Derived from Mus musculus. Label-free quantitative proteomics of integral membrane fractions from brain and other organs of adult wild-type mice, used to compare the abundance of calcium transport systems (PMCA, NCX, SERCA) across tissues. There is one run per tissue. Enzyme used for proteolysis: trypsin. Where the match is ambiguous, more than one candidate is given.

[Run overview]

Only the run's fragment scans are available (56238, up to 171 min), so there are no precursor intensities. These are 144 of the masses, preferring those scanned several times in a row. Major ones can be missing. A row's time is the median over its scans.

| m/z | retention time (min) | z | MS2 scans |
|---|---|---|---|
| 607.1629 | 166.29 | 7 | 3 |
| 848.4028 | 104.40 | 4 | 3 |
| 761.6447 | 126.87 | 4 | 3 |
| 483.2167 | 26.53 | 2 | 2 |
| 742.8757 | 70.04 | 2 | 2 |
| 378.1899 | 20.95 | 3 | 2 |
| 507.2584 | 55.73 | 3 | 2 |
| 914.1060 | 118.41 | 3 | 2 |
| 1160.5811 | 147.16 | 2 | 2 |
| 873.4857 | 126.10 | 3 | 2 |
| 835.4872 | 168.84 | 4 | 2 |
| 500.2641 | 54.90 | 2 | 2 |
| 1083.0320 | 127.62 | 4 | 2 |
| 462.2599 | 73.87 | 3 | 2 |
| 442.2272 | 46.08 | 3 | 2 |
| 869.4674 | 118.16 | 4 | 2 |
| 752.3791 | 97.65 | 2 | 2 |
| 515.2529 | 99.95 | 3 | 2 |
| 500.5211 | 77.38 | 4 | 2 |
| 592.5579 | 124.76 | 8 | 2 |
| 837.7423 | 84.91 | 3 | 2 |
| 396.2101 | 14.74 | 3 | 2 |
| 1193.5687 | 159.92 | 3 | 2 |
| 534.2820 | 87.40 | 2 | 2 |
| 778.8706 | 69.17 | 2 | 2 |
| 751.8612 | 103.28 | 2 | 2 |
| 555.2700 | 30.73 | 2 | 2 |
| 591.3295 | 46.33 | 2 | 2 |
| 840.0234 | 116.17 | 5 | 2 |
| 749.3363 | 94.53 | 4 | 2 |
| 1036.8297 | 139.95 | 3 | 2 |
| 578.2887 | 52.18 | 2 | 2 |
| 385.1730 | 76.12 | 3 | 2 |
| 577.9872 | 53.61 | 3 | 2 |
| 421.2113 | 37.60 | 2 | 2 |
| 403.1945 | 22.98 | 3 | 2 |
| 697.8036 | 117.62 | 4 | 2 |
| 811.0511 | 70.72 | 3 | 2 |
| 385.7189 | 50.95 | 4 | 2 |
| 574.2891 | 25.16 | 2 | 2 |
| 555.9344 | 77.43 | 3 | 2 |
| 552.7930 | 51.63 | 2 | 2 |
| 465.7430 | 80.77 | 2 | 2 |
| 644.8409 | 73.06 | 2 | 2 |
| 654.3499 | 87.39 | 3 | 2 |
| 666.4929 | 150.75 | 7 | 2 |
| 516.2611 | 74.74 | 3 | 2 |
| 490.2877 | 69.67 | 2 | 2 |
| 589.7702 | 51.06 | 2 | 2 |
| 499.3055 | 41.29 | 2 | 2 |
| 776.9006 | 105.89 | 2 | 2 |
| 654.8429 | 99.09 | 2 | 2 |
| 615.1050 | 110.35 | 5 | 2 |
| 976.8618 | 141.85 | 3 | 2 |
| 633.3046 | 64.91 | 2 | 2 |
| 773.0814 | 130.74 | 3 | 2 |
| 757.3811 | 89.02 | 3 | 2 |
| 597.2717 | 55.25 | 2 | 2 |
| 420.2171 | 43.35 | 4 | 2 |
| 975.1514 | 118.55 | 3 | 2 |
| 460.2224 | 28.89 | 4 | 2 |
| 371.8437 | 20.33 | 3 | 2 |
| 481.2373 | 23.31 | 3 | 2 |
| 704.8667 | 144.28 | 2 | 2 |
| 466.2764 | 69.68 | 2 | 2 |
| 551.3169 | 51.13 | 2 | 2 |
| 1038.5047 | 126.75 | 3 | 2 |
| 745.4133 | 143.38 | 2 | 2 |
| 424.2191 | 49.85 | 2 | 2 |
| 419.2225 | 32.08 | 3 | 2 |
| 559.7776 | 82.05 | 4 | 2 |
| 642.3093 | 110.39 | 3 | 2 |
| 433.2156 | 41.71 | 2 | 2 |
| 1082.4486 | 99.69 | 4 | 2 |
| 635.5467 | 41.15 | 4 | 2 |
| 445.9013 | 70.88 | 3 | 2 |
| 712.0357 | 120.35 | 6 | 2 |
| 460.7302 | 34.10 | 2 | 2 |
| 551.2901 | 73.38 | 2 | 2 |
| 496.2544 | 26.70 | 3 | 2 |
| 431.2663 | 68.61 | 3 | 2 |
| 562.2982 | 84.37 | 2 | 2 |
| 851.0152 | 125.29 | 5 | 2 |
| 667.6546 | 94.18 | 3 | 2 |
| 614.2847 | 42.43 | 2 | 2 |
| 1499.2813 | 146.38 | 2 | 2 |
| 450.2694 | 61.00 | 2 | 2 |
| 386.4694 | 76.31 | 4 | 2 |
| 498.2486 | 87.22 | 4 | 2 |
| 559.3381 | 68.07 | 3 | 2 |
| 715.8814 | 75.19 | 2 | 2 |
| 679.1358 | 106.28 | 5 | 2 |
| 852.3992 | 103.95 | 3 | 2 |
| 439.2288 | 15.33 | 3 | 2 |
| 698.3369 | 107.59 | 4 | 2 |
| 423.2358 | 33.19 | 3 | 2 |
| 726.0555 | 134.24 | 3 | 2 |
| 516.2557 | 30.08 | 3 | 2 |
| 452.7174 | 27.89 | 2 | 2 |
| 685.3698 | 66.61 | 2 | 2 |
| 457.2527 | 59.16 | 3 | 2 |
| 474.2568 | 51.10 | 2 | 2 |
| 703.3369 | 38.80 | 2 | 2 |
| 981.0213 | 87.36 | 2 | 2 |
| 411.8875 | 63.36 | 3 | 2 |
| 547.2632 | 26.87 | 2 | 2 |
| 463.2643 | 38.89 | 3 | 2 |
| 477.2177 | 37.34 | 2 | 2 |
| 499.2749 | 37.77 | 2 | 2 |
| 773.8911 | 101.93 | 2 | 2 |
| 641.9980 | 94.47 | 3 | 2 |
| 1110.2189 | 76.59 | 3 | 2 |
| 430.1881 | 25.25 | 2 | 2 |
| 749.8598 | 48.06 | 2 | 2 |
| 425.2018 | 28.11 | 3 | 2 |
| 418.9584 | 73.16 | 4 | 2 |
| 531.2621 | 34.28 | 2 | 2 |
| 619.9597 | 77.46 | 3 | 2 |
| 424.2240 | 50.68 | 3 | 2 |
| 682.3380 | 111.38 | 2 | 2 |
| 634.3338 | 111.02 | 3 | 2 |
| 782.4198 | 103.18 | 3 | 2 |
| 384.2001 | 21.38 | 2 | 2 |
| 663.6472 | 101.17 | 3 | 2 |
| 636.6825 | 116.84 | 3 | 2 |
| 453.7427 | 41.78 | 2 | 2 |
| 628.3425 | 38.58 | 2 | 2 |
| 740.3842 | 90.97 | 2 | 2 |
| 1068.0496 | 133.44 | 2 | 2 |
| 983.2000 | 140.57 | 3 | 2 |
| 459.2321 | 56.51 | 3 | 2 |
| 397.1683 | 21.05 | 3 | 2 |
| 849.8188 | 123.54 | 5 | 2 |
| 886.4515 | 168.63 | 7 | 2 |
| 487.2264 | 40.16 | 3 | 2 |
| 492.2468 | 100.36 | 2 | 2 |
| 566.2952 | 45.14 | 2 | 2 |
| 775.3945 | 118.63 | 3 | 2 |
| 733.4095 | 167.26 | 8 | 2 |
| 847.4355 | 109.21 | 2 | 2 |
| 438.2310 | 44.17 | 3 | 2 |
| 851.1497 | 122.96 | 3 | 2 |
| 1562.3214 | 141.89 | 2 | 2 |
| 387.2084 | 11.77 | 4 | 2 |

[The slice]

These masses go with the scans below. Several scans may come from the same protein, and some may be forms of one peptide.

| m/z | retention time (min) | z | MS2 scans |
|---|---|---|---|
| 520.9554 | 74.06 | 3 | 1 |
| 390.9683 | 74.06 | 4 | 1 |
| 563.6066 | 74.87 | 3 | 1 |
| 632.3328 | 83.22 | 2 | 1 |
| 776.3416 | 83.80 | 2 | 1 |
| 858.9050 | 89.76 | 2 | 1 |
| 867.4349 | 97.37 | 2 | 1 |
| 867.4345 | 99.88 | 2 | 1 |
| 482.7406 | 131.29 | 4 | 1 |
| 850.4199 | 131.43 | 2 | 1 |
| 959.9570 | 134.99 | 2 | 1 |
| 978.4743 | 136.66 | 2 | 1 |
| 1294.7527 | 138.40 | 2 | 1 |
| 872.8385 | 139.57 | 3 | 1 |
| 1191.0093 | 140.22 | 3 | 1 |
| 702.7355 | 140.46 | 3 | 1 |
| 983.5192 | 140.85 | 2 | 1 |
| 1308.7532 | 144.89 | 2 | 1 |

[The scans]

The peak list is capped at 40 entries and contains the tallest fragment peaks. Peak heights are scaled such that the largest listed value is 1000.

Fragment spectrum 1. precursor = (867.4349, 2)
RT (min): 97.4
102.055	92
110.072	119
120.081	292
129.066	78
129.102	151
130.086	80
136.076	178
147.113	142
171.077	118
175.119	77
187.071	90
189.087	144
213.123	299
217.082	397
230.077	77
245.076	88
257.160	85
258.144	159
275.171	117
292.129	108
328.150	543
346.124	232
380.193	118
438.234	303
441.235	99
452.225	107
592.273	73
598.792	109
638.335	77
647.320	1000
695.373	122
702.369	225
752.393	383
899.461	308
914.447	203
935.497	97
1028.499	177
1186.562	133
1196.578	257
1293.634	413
Marked peaks: 175.119 (y1 +R), 452.225 (y4 +GGY), 702.369 (y6 +HI), 914.447 (y8 +PD), 1028.499 (y9 +N), 1196.578 (y11 +PA), 598.792 (y11++), 1293.634 (y12 +P), 647.320 (y12++), 213.123 (b2 +(fo)-IA), 328.150 (b3 +D), 441.235 (b4 +L), 899.461 (b9-H2O), 187.071 (internal AD), 380.193 (internal PPAN), 592.273 (internal PPANPD), 110.072 (imm(H)), 136.076 (imm(Y))
Candidate sequences:
- (fo)-IADLPPANPDHIGGYR, probability 80%
Protein: Electrogenic aspartate/glutamate antiporter SLC25A12, mitochondrial (Slc25a12, Q8BH59), if the peptide is right

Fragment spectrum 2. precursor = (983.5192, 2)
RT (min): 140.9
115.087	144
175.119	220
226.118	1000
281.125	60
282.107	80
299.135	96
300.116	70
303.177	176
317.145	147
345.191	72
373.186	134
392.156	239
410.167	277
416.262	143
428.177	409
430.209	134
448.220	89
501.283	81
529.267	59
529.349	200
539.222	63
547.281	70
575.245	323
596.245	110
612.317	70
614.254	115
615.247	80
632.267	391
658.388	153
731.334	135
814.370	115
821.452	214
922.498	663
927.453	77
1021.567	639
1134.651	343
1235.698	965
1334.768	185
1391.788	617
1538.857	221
Marked peaks: 175.119 (y1 +R), 303.177 (y2 +Q), 416.262 (y3 +L), 529.349 (y4 +L), 658.388 (y5 +E), 821.452 (y6 +Y), 922.498 (y7 +T), 1021.567 (y8 +V), 1134.651 (y9 +L), 1235.698 (y10 +T), 1334.768 (y11 +V), 1391.788 (y12 +G), 1538.857 (y13 +F), 300.116 (b3 +(fo)-SSP), 428.177 (b4 +Q), 575.245 (b5 +F), 632.267 (b6 +G), 731.334 (b7 +V), 282.107 (b3-H2O), 410.167 (b4-H2O), 614.254 (b6-H2O), 814.370 (b8-H2O), 927.453 (b9-H2O), 226.118 (internal PQ), 373.186 (internal PQF), 430.209 (internal PQFG)
Candidate sequences:
- (fo)-SSPQFGVTLVTYELLQR, probability 75%
- S(fo)SPQFGVTLVTYELLQR, probability 5%
- SS(fo)PQFGVTLVTYELLQR, probability 5%
Protein: Electrogenic aspartate/glutamate antiporter SLC25A12, mitochondrial (Slc25a12, Q8BH59)

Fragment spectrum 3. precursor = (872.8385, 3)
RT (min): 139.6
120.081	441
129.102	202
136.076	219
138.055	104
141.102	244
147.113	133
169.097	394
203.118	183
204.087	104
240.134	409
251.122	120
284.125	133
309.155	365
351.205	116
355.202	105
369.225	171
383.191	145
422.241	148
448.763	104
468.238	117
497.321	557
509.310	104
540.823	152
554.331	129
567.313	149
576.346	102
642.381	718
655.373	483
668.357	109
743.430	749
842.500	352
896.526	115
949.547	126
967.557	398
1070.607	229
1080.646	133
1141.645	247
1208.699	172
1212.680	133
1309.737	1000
Marked peaks: 147.113 (y1 +K), 642.381 (y6), 743.430 (y7 +T), 842.500 (y8 +V), 1070.607 (y10 +S(fo)L), 1141.645 (y11 +A), 1212.680 (y12 +A), 1309.737 (y13 +P), 655.373 (y13++), 554.331 (b6), 896.526 (b10), 967.557 (b11 +A), 1080.646 (b12 +L), 1208.699 (b14 +AG), 949.547 (b11-H2O), 129.102 (a2), 141.102 (internal PA-CO), 169.097 (internal PA), 240.134 (internal PAA), 284.125 (internal PAD), 383.191 (internal PADV), 567.313 (internal PAAS(fo)LV)
Candidate sequences:
- VGGINLLTAGALAGVPAAS(fo)LVTPADVIK, probability 40%
Protein: Electrogenic aspartate/glutamate antiporter SLC25A12, mitochondrial (Slc25a12, Q8BH59), if the peptide is right

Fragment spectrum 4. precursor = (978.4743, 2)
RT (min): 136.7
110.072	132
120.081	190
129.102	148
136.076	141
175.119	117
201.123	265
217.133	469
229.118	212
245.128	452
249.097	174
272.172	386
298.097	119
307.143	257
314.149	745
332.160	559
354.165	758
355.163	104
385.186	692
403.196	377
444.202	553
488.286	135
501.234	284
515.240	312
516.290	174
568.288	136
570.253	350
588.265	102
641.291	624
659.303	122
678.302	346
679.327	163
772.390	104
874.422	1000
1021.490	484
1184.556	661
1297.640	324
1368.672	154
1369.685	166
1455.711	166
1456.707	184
Marked peaks: 307.143 (y2 +C(cam)K), 444.202 (y3 +H), 515.240 (y4 +A), 678.302 (y5 +Y), 874.422 (y7 +PV), 1021.490 (y8 +F), 1184.556 (y9 +Y), 1297.640 (y10 +I), 1368.672 (y11 +A), 1455.711 (y12 +S), 354.165 (b3 +(fo)-DIP), 501.234 (b4 +F), 588.265 (b5 +S), 659.303 (b6 +A), 772.390 (b7 +I), 129.102 (y1-H2O), 570.253 (b5-H2O), 641.291 (b6-H2O), 229.118 (a2), 217.133 (internal PF-CO), 245.128 (internal PF), 298.097 (internal HC(cam)), 314.149 (internal PFS-H2O), 332.160 (internal PFS), 403.196 (internal PFSA), 568.288 (internal PVYAH), 110.072 (imm(H)), 120.081 (imm(F)), 136.076 (imm(Y)), 1369.685 (y11 iso1), 1456.707 (y12 iso1)
Candidate sequences:
- (fo)-DIPFSAIYFPVYAHC(cam)K, probability 70%
Protein: Electrogenic aspartate/glutamate antiporter SLC25A12, mitochondrial (Slc25a12, Q8BH59), if the peptide is right

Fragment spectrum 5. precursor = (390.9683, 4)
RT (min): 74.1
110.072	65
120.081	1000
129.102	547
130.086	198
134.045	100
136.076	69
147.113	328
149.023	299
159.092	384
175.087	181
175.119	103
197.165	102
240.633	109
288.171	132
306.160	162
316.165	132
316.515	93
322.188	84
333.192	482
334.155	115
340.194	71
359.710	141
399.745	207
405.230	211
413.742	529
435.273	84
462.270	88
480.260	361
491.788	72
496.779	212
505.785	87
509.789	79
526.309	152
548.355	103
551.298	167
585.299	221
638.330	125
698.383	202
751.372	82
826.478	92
Marked peaks: 147.113 (y1 +K), 333.192 (y2 +W), 480.260 (y3 +F), 240.633 (y3++), 551.298 (y4 +A), 638.330 (y5 +S), 826.478 (b7), 413.742 (b7++), 462.270 (b8++ +P), 505.785 (b9++ +S), 129.102 (y1-H2O), 130.086 (y1-NH3), 316.165 (y2-NH3), 405.230 (b7-NH3++), 496.779 (b9-H2O++), 306.160 (internal FW-CO), 334.155 (internal FW), 120.081 (imm(F)), 159.092 (imm(W))
Candidate sequences:
- KILREEGPSAFWK, probability 99%
Protein: Electrogenic aspartate/glutamate antiporter SLC25A12, mitochondrial (Slc25a12, Q8BH59)

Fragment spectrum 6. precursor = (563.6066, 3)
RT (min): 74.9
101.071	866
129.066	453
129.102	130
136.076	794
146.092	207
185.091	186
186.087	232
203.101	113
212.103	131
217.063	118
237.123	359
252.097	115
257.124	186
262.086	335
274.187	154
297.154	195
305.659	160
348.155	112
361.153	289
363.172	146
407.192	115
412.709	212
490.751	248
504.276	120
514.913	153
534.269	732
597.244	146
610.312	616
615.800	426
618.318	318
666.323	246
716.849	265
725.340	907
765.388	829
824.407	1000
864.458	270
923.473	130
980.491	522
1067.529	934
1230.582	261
Marked peaks: 610.312 (y4), 305.659 (y4++), 725.340 (y5 +D), 363.172 (y5++), 824.407 (y6 +V), 412.709 (y6++), 923.473 (y7 +V), 980.491 (y8 +G), 490.751 (y8++), 1067.529 (y9 +S), 534.269 (y9++), 1230.582 (y10 +Y), 615.800 (y10++), 666.323 (y11++ +T), 716.849 (y12++ +T), 129.066 (b2 +AG), 257.124 (b3 +Q), 129.102 (y1-H2O), 101.071 (a2), 185.091 (internal TT-H2O), 186.087 (internal GQ), 203.101 (internal TT), 407.192 (internal YSGV), 136.076 (imm(Y))
Candidate sequences:
- AGQTTYSGVVDC(cam)FRK, probability 99%
Protein: Electrogenic aspartate/glutamate antiporter SLC25A12, mitochondrial (Slc25a12, Q8BH59)
Likely also present: M(ox)NVFNTEVR (2+, m/z 563.27): 262.086 (b2), 274.187 (y2), 361.153 (b3), 504.276 (y4), 618.318 (y5), 765.388 (y6), 864.458 (y7)

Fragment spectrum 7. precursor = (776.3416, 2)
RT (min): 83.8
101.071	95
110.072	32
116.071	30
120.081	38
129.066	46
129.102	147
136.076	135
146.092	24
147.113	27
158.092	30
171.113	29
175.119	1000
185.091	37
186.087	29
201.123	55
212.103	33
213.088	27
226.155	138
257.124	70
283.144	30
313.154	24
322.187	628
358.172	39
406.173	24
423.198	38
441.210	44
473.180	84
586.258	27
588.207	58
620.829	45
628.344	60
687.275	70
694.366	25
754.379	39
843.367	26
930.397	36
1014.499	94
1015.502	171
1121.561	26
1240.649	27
Relative to scan 6, the neutral mass is about 137.13 Da lighter. The peaks in common include that scan's b2 and b3. Moved by the same mass: that scan's y4 to 473.180 (y3 here), y5 to 588.207 (y4 here), y6 to 687.275 (y5 here), y8 to 843.367 (y7 here), y9 to 930.397 (y8 here).
Marked peaks: 175.119 (y1 +R), 322.187 (y2 +F), 473.180 (y3 +C(triox)), 588.207 (y4 +D), 687.275 (y5 +V), 843.367 (y7 +GV), 930.397 (y8 +S), 129.066 (b2 +AG), 257.124 (b3 +Q), 358.172 (b4 +T), 158.092 (y1-NH3), 441.210 (b5-H2O), 101.071 (a2), 186.087 (internal GQ), 120.081 (imm(F)), 136.076 (imm(Y))
Candidate sequences:
- AGQTTYSGVVDC(triox)FR, probability 90%
Protein: Electrogenic aspartate/glutamate antiporter SLC25A12, mitochondrial (Slc25a12, Q8BH59)

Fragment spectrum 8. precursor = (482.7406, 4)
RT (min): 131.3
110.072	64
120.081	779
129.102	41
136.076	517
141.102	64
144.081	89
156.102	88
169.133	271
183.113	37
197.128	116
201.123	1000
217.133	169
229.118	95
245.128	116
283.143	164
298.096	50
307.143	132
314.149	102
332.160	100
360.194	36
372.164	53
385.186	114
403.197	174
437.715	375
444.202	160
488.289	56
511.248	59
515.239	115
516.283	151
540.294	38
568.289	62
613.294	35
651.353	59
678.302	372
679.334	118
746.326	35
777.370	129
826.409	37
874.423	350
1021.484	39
Marked peaks: 307.143 (y2 +C(cam)K), 444.202 (y3 +H), 515.239 (y4 +A), 678.302 (y5 +Y), 777.370 (y6 +V), 874.423 (y7 +P), 437.715 (y7++), 1021.484 (y8 +F), 511.248 (y8++), 229.118 (b2 +DI), 129.102 (y1-H2O), 613.294 (b6-H2O), 201.123 (a2), 169.133 (internal PV-CO), 197.128 (internal PV), 217.133 (internal PF-CO), 245.128 (internal PF), 298.096 (internal HC(cam)), 314.149 (internal PFS-H2O), 332.160 (internal PFS), 360.194 (internal PVY), 372.164 (internal YAH), 403.197 (internal PFSA), 516.283 (internal PFSAI), 568.289 (internal PVYAH), 110.072 (imm(H)), 120.081 (imm(F)), 136.076 (imm(Y))
Candidate sequences:
- DIPFSAIYFPVYAHC(cam)K, probability 99%
Protein: Electrogenic aspartate/glutamate antiporter SLC25A12, mitochondrial (Slc25a12, Q8BH59)

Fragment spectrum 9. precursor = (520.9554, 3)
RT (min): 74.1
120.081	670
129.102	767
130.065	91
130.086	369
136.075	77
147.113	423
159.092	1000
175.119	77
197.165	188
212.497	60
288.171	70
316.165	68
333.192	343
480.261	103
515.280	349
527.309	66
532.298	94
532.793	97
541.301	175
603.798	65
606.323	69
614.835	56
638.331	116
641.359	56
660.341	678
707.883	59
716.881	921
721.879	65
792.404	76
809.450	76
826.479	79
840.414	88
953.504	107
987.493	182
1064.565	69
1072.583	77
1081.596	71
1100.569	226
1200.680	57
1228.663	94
The same neutral mass as scan 5, at another charge and at about the same time. The peaks in common include that scan's b7, y1, y2, y3 and y5.
Marked peaks: 147.113 (y1 +K), 333.192 (y2 +W), 480.261 (y3 +F), 638.331 (y5 +SA), 792.404 (y7 +GP), 603.798 (y10++ +REE), 660.341 (y11++ +L), 716.881 (y12++ +I), 826.479 (b7), 1081.596 (b10 +PSA), 541.301 (b10++), 1228.663 (b11 +F), 614.835 (b11++), 707.883 (b12++ +W), 129.102 (y1-H2O), 130.086 (y1-NH3), 316.165 (y2-NH3), 809.450 (b7-NH3), 1064.565 (b10-NH3), 532.298 (b10-H2O++), 532.793 (b10-NH3++), 606.323 (b11-NH3++), 1200.680 (a11), 515.280 (prec-NH3+++), 120.081 (imm(F)), 159.092 (imm(W))
Candidate sequences:
- KILREEGPSAFWK, probability 99%
Protein: Electrogenic aspartate/glutamate antiporter SLC25A12, mitochondrial (Slc25a12, Q8BH59)

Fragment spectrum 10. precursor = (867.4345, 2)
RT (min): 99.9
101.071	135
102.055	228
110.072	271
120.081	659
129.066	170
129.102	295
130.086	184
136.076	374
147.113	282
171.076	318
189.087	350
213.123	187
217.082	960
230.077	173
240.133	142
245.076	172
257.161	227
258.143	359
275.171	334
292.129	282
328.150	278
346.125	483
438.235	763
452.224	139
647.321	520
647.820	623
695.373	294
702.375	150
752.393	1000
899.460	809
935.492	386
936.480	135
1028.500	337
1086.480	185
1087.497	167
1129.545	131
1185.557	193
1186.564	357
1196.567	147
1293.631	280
Marked peaks: 452.224 (y4), 702.375 (y6 +HI), 1028.500 (y9 +NPD), 1196.567 (y11 +PA), 1293.631 (y12 +P), 647.321 (y12++), 213.123 (b2 +(fo)-IA), 328.150 (b3 +D), 899.460 (b9-H2O), 110.072 (imm(H)), 136.076 (imm(Y)), 647.820 (y12++ iso1)
Candidate sequences:
- (fo)-IADLPPANPDHIGGYR, probability 30%
Protein: Electrogenic aspartate/glutamate antiporter SLC25A12, mitochondrial (Slc25a12, Q8BH59), if the peptide is right

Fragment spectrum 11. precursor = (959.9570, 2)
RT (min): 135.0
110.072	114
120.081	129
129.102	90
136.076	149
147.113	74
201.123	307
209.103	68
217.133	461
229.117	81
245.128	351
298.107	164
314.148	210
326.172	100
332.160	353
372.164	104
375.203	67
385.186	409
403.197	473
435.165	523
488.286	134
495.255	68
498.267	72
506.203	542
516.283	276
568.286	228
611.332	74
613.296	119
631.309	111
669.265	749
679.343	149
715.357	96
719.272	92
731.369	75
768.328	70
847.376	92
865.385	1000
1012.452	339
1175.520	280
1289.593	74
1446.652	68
Relative to scan 8, this peptide measures about 9.03 Da lighter. The peaks in common include scan 8's b2. Moved by the same mass: that scan's y2 to 298.107, y3 to 435.165, y4 to 506.203, y5 to 669.265, y6 to 768.328.
Marked peaks: 147.113 (y1 +K), 298.107 (y2 +C(triox)), 435.165 (y3 +H), 506.203 (y4 +A), 669.265 (y5 +Y), 768.328 (y6 +V), 865.385 (y7 +P), 1012.452 (y8 +F), 1175.520 (y9 +Y), 1446.652 (y12 +SAI), 229.117 (b2 +DI), 326.172 (b3 +P), 631.309 (b6 +FSA), 129.102 (y1-H2O), 613.296 (b6-H2O), 201.123 (a2), 209.103 (internal AH), 217.133 (internal PF-CO), 245.128 (internal PF), 314.148 (internal PFS-H2O), 332.160 (internal PFS), 372.164 (internal YAH), 403.197 (internal PFSA), 495.255 (internal AIYF), 516.283 (internal PFSAI), 568.286 (internal PVYAH), 679.343 (internal PFSAIY), 110.072 (imm(H)), 120.081 (imm(F)), 136.076 (imm(Y))
Candidate sequences:
- DIPFSAIYFPVYAHC(triox)K, probability 90%
Protein: Electrogenic aspartate/glutamate antiporter SLC25A12, mitochondrial (Slc25a12, Q8BH59)

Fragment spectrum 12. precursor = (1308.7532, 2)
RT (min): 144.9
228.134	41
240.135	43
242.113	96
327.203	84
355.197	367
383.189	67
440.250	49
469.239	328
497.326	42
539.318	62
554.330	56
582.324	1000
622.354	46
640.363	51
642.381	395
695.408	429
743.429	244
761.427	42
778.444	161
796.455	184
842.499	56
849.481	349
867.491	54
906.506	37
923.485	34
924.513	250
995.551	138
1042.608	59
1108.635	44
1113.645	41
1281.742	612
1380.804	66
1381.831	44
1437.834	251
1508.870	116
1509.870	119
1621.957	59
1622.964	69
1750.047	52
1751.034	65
Marked peaks: 642.381 (y6), 743.429 (y7 +T), 842.499 (y8 +V), 1042.608 (y10 +SL), 1113.645 (y11 +A), 1281.742 (y13 +PA), 1380.804 (y14 +V), 1437.834 (y15 +G), 1508.870 (y16 +A), 1621.957 (y17 +L), 242.113 (b3 +(fo)-VGG), 355.197 (b4 +I), 469.239 (b5 +N), 582.324 (b6 +L), 695.408 (b7 +L), 796.455 (b8 +T), 867.491 (b9 +A), 924.513 (b10 +G), 995.551 (b11 +A), 1108.635 (b12 +L), 778.444 (b8-H2O), 849.481 (b9-H2O), 906.506 (b10-H2O), 327.203 (a4), 554.330 (a6), 228.134 (internal IN), 240.135 (internal PAA), 383.189 (internal PADV), 440.250 (internal PAASL), 539.318 (internal PAASLV), 1509.870 (y16 iso1), 1622.964 (y17 iso1)
Candidate sequences:
- (fo)-VGGINLLTAGALAGVPAASLVTPADVIK, probability 90%
Protein: Electrogenic aspartate/glutamate antiporter SLC25A12, mitochondrial (Slc25a12, Q8BH59)

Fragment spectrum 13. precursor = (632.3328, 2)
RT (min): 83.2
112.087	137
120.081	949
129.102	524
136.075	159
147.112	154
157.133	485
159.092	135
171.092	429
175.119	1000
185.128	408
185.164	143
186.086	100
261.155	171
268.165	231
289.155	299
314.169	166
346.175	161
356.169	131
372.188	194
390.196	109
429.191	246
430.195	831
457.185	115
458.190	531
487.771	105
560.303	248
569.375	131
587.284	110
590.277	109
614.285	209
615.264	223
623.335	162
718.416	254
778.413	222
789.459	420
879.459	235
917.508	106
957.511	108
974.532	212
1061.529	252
Marked peaks: 147.112 (y1 +K), 261.155 (y2 +N), 390.196 (y3 +E), 560.303 (y5 +GI), 778.413 (y7 +FA), 879.459 (y8 +T), 185.128 (b2 +LA), 314.169 (b3 +T(fo)), 129.102 (y1-H2O), 372.188 (y3-H2O), 1061.529 (y10-H2O), 157.133 (a2), 623.335 (prec-H2O++), 120.081 (imm(F))
Candidate sequences:
- LAT(fo)ATFAGIENK, probability 70%
- (fo)-LATATFAGIENK, probability 10%
Protein: Electrogenic aspartate/glutamate antiporter SLC25A12, mitochondrial (Slc25a12, Q8BH59)

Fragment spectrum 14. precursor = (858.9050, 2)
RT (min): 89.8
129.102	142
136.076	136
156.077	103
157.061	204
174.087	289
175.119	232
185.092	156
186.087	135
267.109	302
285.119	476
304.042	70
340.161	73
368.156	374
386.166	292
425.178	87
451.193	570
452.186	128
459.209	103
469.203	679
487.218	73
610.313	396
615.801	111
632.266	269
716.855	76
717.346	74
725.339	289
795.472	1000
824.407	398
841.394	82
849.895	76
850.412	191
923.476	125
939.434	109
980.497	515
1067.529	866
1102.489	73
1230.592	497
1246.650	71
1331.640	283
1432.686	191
Against scan 6, this peptide measures about 28.00 Da heavier. The peaks in common include that scan's y4, y5, y6, y7, y8, y9, y10 and y10++. Moved by the same mass: that scan's b2 to 157.061, b3 to 285.119.
Marked peaks: 610.313 (y4), 725.339 (y5 +D), 824.407 (y6 +V), 923.476 (y7 +V), 980.497 (y8 +G), 1067.529 (y9 +S), 1230.592 (y10 +Y), 615.801 (y10++), 1331.640 (y11 +T), 1432.686 (y12 +T), 157.061 (b2 +(fo)-AG), 285.119 (b3 +Q), 386.166 (b4 +T), 487.218 (b5 +T), 129.102 (y1-H2O), 267.109 (b3-H2O), 368.156 (b4-H2O), 469.203 (b5-H2O), 632.266 (b6-H2O), 849.895 (prec-H2O++), 186.087 (internal GQ), 136.076 (imm(Y))
Candidate sequences:
- (fo)-AGQTTYSGVVDC(cam)FRK, probability 85%
Protein: Electrogenic aspartate/glutamate antiporter SLC25A12, mitochondrial (Slc25a12, Q8BH59)

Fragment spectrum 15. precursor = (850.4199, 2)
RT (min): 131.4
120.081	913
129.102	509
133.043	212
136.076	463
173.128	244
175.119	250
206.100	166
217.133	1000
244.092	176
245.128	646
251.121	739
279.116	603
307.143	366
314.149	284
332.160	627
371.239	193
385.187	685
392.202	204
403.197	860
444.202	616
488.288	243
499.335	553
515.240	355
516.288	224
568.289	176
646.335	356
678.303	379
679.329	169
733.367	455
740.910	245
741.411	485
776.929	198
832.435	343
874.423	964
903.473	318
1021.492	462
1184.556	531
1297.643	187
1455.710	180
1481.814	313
Relative to scan 8, this peptide measures about 228.11 Da lighter. Shared peaks include scan 8's y2, y3, y4, y5, y7 and y8.
Marked peaks: 307.143 (y2 +C(cam)K), 444.202 (y3 +H), 515.240 (y4 +A), 678.303 (y5 +Y), 874.423 (y7 +PV), 1021.492 (y8 +F), 1184.556 (y9 +Y), 1297.643 (y10 +I), 1455.710 (y12 +SA), 245.128 (b2 +PF), 332.160 (b3 +S), 403.197 (b4 +A), 129.102 (y1-H2O), 314.149 (b3-H2O), 385.187 (b4-H2O), 217.133 (a2), 568.289 (internal PVYAH), 120.081 (imm(F)), 133.043 (imm(C(cam))), 136.076 (imm(Y))
Candidate sequences:
- PFSAIYFPVYAHC(cam)K, probability 99%
Protein: Electrogenic aspartate/glutamate antiporter SLC25A12, mitochondrial (Slc25a12, Q8BH59)

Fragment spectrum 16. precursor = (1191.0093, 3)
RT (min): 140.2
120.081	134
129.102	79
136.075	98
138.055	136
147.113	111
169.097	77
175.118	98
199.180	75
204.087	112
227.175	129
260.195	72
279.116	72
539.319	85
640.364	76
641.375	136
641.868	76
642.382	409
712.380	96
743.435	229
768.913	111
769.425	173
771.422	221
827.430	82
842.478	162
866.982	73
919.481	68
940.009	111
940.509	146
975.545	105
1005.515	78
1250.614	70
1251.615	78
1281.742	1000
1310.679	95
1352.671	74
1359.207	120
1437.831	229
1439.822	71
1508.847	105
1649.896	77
Relative to scan 12, this peptide measures about 954.51 Da heavier. Recurring here: that scan's y6, y7, y13, y15 and y16. Shifted by that mass: that scan's b7 to 1649.896 (b16 here).
Marked peaks: 147.113 (y1 +K), 260.195 (y2 +I), 642.382 (y6), 743.435 (y7 +T), 1281.742 (y13), 641.375 (y13++), 1437.831 (y15 +GV), 1508.847 (y16 +A), 227.175 (b2 +LL), 827.430 (b8), 712.380 (b14++), 768.913 (b15++ +L), 1649.896 (b16 +L), 940.009 (b19++ +TAG), 975.545 (b20++ +A), 129.102 (y1-H2O), 866.982 (b17-H2O++), 199.180 (a2), 169.097 (internal PA), 539.319 (internal PAASLV), 940.509 (b19++ iso1)
Candidate sequences:
- LLLADEN(deam)GRVGGINLLTAGALAGVPAASLVTPADVIK, probability 65%
- LLLADENGRVGGIN(deam)LLTAGALAGVPAASLVTPADVIK, probability 10%
Protein: Electrogenic aspartate/glutamate antiporter SLC25A12, mitochondrial (Slc25a12, Q8BH59), if the peptide is right

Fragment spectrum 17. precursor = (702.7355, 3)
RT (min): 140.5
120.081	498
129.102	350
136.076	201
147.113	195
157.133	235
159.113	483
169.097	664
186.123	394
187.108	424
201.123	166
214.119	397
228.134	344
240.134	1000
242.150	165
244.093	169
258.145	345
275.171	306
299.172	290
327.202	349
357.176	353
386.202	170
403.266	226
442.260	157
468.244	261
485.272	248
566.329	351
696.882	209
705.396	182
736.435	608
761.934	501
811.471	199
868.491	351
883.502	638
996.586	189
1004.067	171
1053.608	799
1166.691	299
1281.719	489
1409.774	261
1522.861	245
Marked peaks: 147.113 (y1 +K), 275.171 (y3 +GA), 403.266 (y4 +K), 566.329 (y5 +Y), 736.435 (y7 +GL), 883.502 (y8 +F), 442.260 (y8++), 996.586 (y9 +L), 1166.691 (y11 +LG), 1281.719 (y12 +D), 1409.774 (y13 +Q), 705.396 (y13++), 1522.861 (y14 +L), 761.934 (y14++), 811.471 (y15++ +V), 868.491 (y16++ +N), 1004.067 (y19++ +SAL), 187.108 (b2 +VS), 258.145 (b3 +A), 485.272 (b5 +LN), 129.102 (y1-H2O), 201.123 (y2-NH3), 696.882 (y13-NH3++), 169.097 (b2-H2O), 240.134 (b3-H2O), 468.244 (b5-NH3), 159.113 (a2), 1053.608 (prec++), 186.123 (internal KG), 214.119 (internal NV), 228.134 (internal LN), 242.150 (internal LQ), 244.093 (internal QD), 299.172 (internal ALN), 327.202 (internal LNV), 357.176 (internal LQD), 386.202 (internal SALN), 120.081 (imm(F)), 136.076 (imm(Y))
Candidate sequences:
- VSALNVLQDLGLFGLYKGAK, probability 99%
Protein: Electrogenic aspartate/glutamate antiporter SLC25A12, mitochondrial (Slc25a12, Q8BH59)

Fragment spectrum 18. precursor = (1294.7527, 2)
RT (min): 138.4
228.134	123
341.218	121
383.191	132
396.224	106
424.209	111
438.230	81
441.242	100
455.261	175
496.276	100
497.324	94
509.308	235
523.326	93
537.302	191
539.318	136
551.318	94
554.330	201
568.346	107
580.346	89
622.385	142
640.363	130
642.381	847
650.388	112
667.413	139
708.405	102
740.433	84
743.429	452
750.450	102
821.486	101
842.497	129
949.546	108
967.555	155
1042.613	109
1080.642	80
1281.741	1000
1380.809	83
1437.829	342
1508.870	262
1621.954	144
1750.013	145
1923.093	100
Against scan 12, this peptide measures about 28.00 Da lighter. The peaks in common include that scan's y7, y8, y10, y13, y14, y15, y16 and y17. Moved by the same mass: scan 12's b5 to 441.242, b6 to 554.330, b7 to 667.413, b11 to 967.555, b12 to 1080.642.
Marked peaks: 642.381 (y6), 743.429 (y7 +T), 842.497 (y8 +V), 1042.613 (y10 +SL), 1281.741 (y13 +PAA), 1380.809 (y14 +V), 1437.829 (y15 +G), 1508.870 (y16 +A), 1621.954 (y17 +L), 1750.013 (y19 +GA), 441.242 (b5), 554.330 (b6 +L), 667.413 (b7 +L), 967.555 (b11), 1080.642 (b12 +L), 537.302 (b6-NH3), 650.388 (b7-NH3), 750.450 (b8-H2O), 821.486 (b9-H2O), 949.546 (b11-H2O), 228.134 (internal IN), 341.218 (internal INL), 383.191 (internal PADV), 496.276 (internal PADVI), 539.318 (internal PAASLV)
Candidate sequences:
- VGGINLLTAGALAGVPAASLVTPADVIK, probability 90%
Protein: Electrogenic aspartate/glutamate antiporter SLC25A12, mitochondrial (Slc25a12, Q8BH59)

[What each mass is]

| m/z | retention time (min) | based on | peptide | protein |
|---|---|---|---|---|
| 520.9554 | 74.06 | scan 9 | KILREEGPSAFWK | Slc25a12 |
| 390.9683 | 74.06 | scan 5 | KILREEGPSAFWK | Slc25a12 |
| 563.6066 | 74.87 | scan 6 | AGQTTYSGVVDC(cam)FRK | Slc25a12 |
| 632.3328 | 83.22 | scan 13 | LAT(fo)ATFAGIENK (site uncertain) | Slc25a12 |
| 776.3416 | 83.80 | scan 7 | AGQTTYSGVVDC(triox)FR | Slc25a12 |
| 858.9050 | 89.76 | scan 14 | (fo)-AGQTTYSGVVDC(cam)FRK | Slc25a12 |
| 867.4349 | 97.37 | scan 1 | (fo)-IADLPPANPDHIGGYR (uncertain) | Slc25a12, if the peptide is right |
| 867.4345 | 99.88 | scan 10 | (fo)-IADLPPANPDHIGGYR (only a guess) | Slc25a12, if the peptide is right |
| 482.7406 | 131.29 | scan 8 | DIPFSAIYFPVYAHC(cam)K | Slc25a12 |
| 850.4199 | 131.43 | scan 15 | PFSAIYFPVYAHC(cam)K | Slc25a12 |
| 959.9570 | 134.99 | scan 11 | DIPFSAIYFPVYAHC(triox)K | Slc25a12 |
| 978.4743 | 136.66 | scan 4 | (fo)-DIPFSAIYFPVYAHC(cam)K (uncertain) | Slc25a12, if the peptide is right |
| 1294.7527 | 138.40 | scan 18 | VGGINLLTAGALAGVPAASLVTPADVIK | Slc25a12 |
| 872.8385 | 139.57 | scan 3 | VGGINLLTAGALAGVPAAS(fo)LVTPADVIK (only a guess) | Slc25a12, if the peptide is right |
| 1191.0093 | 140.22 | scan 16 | LLLADEN(deam)GRVGGINLLTAGALAGVPAASLVTPADVIK (uncertain) | Slc25a12, if the peptide is right |
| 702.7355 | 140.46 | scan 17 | VSALNVLQDLGLFGLYKGAK | Slc25a12 |
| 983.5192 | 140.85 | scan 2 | (fo)-SSPQFGVTLVTYELLQR (site uncertain) | Slc25a12 |
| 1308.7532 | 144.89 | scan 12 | (fo)-VGGINLLTAGALAGVPAASLVTPADVIK | Slc25a12 |

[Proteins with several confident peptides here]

- Scans 2, 5, 6, 7, 8, 9, 11, 12, 13, 14, 15, 17 and 18: 9 peptides of Electrogenic aspartate/glutamate antiporter SLC25A12, mitochondrial (Slc25a12, Q8BH59). These scans cover residues 466-485, 491-506, 516-543, 552-578, 587-603 and 641-652 of its 677 residues. Scans 1, 3, 4, 10 and 16 may belong here too.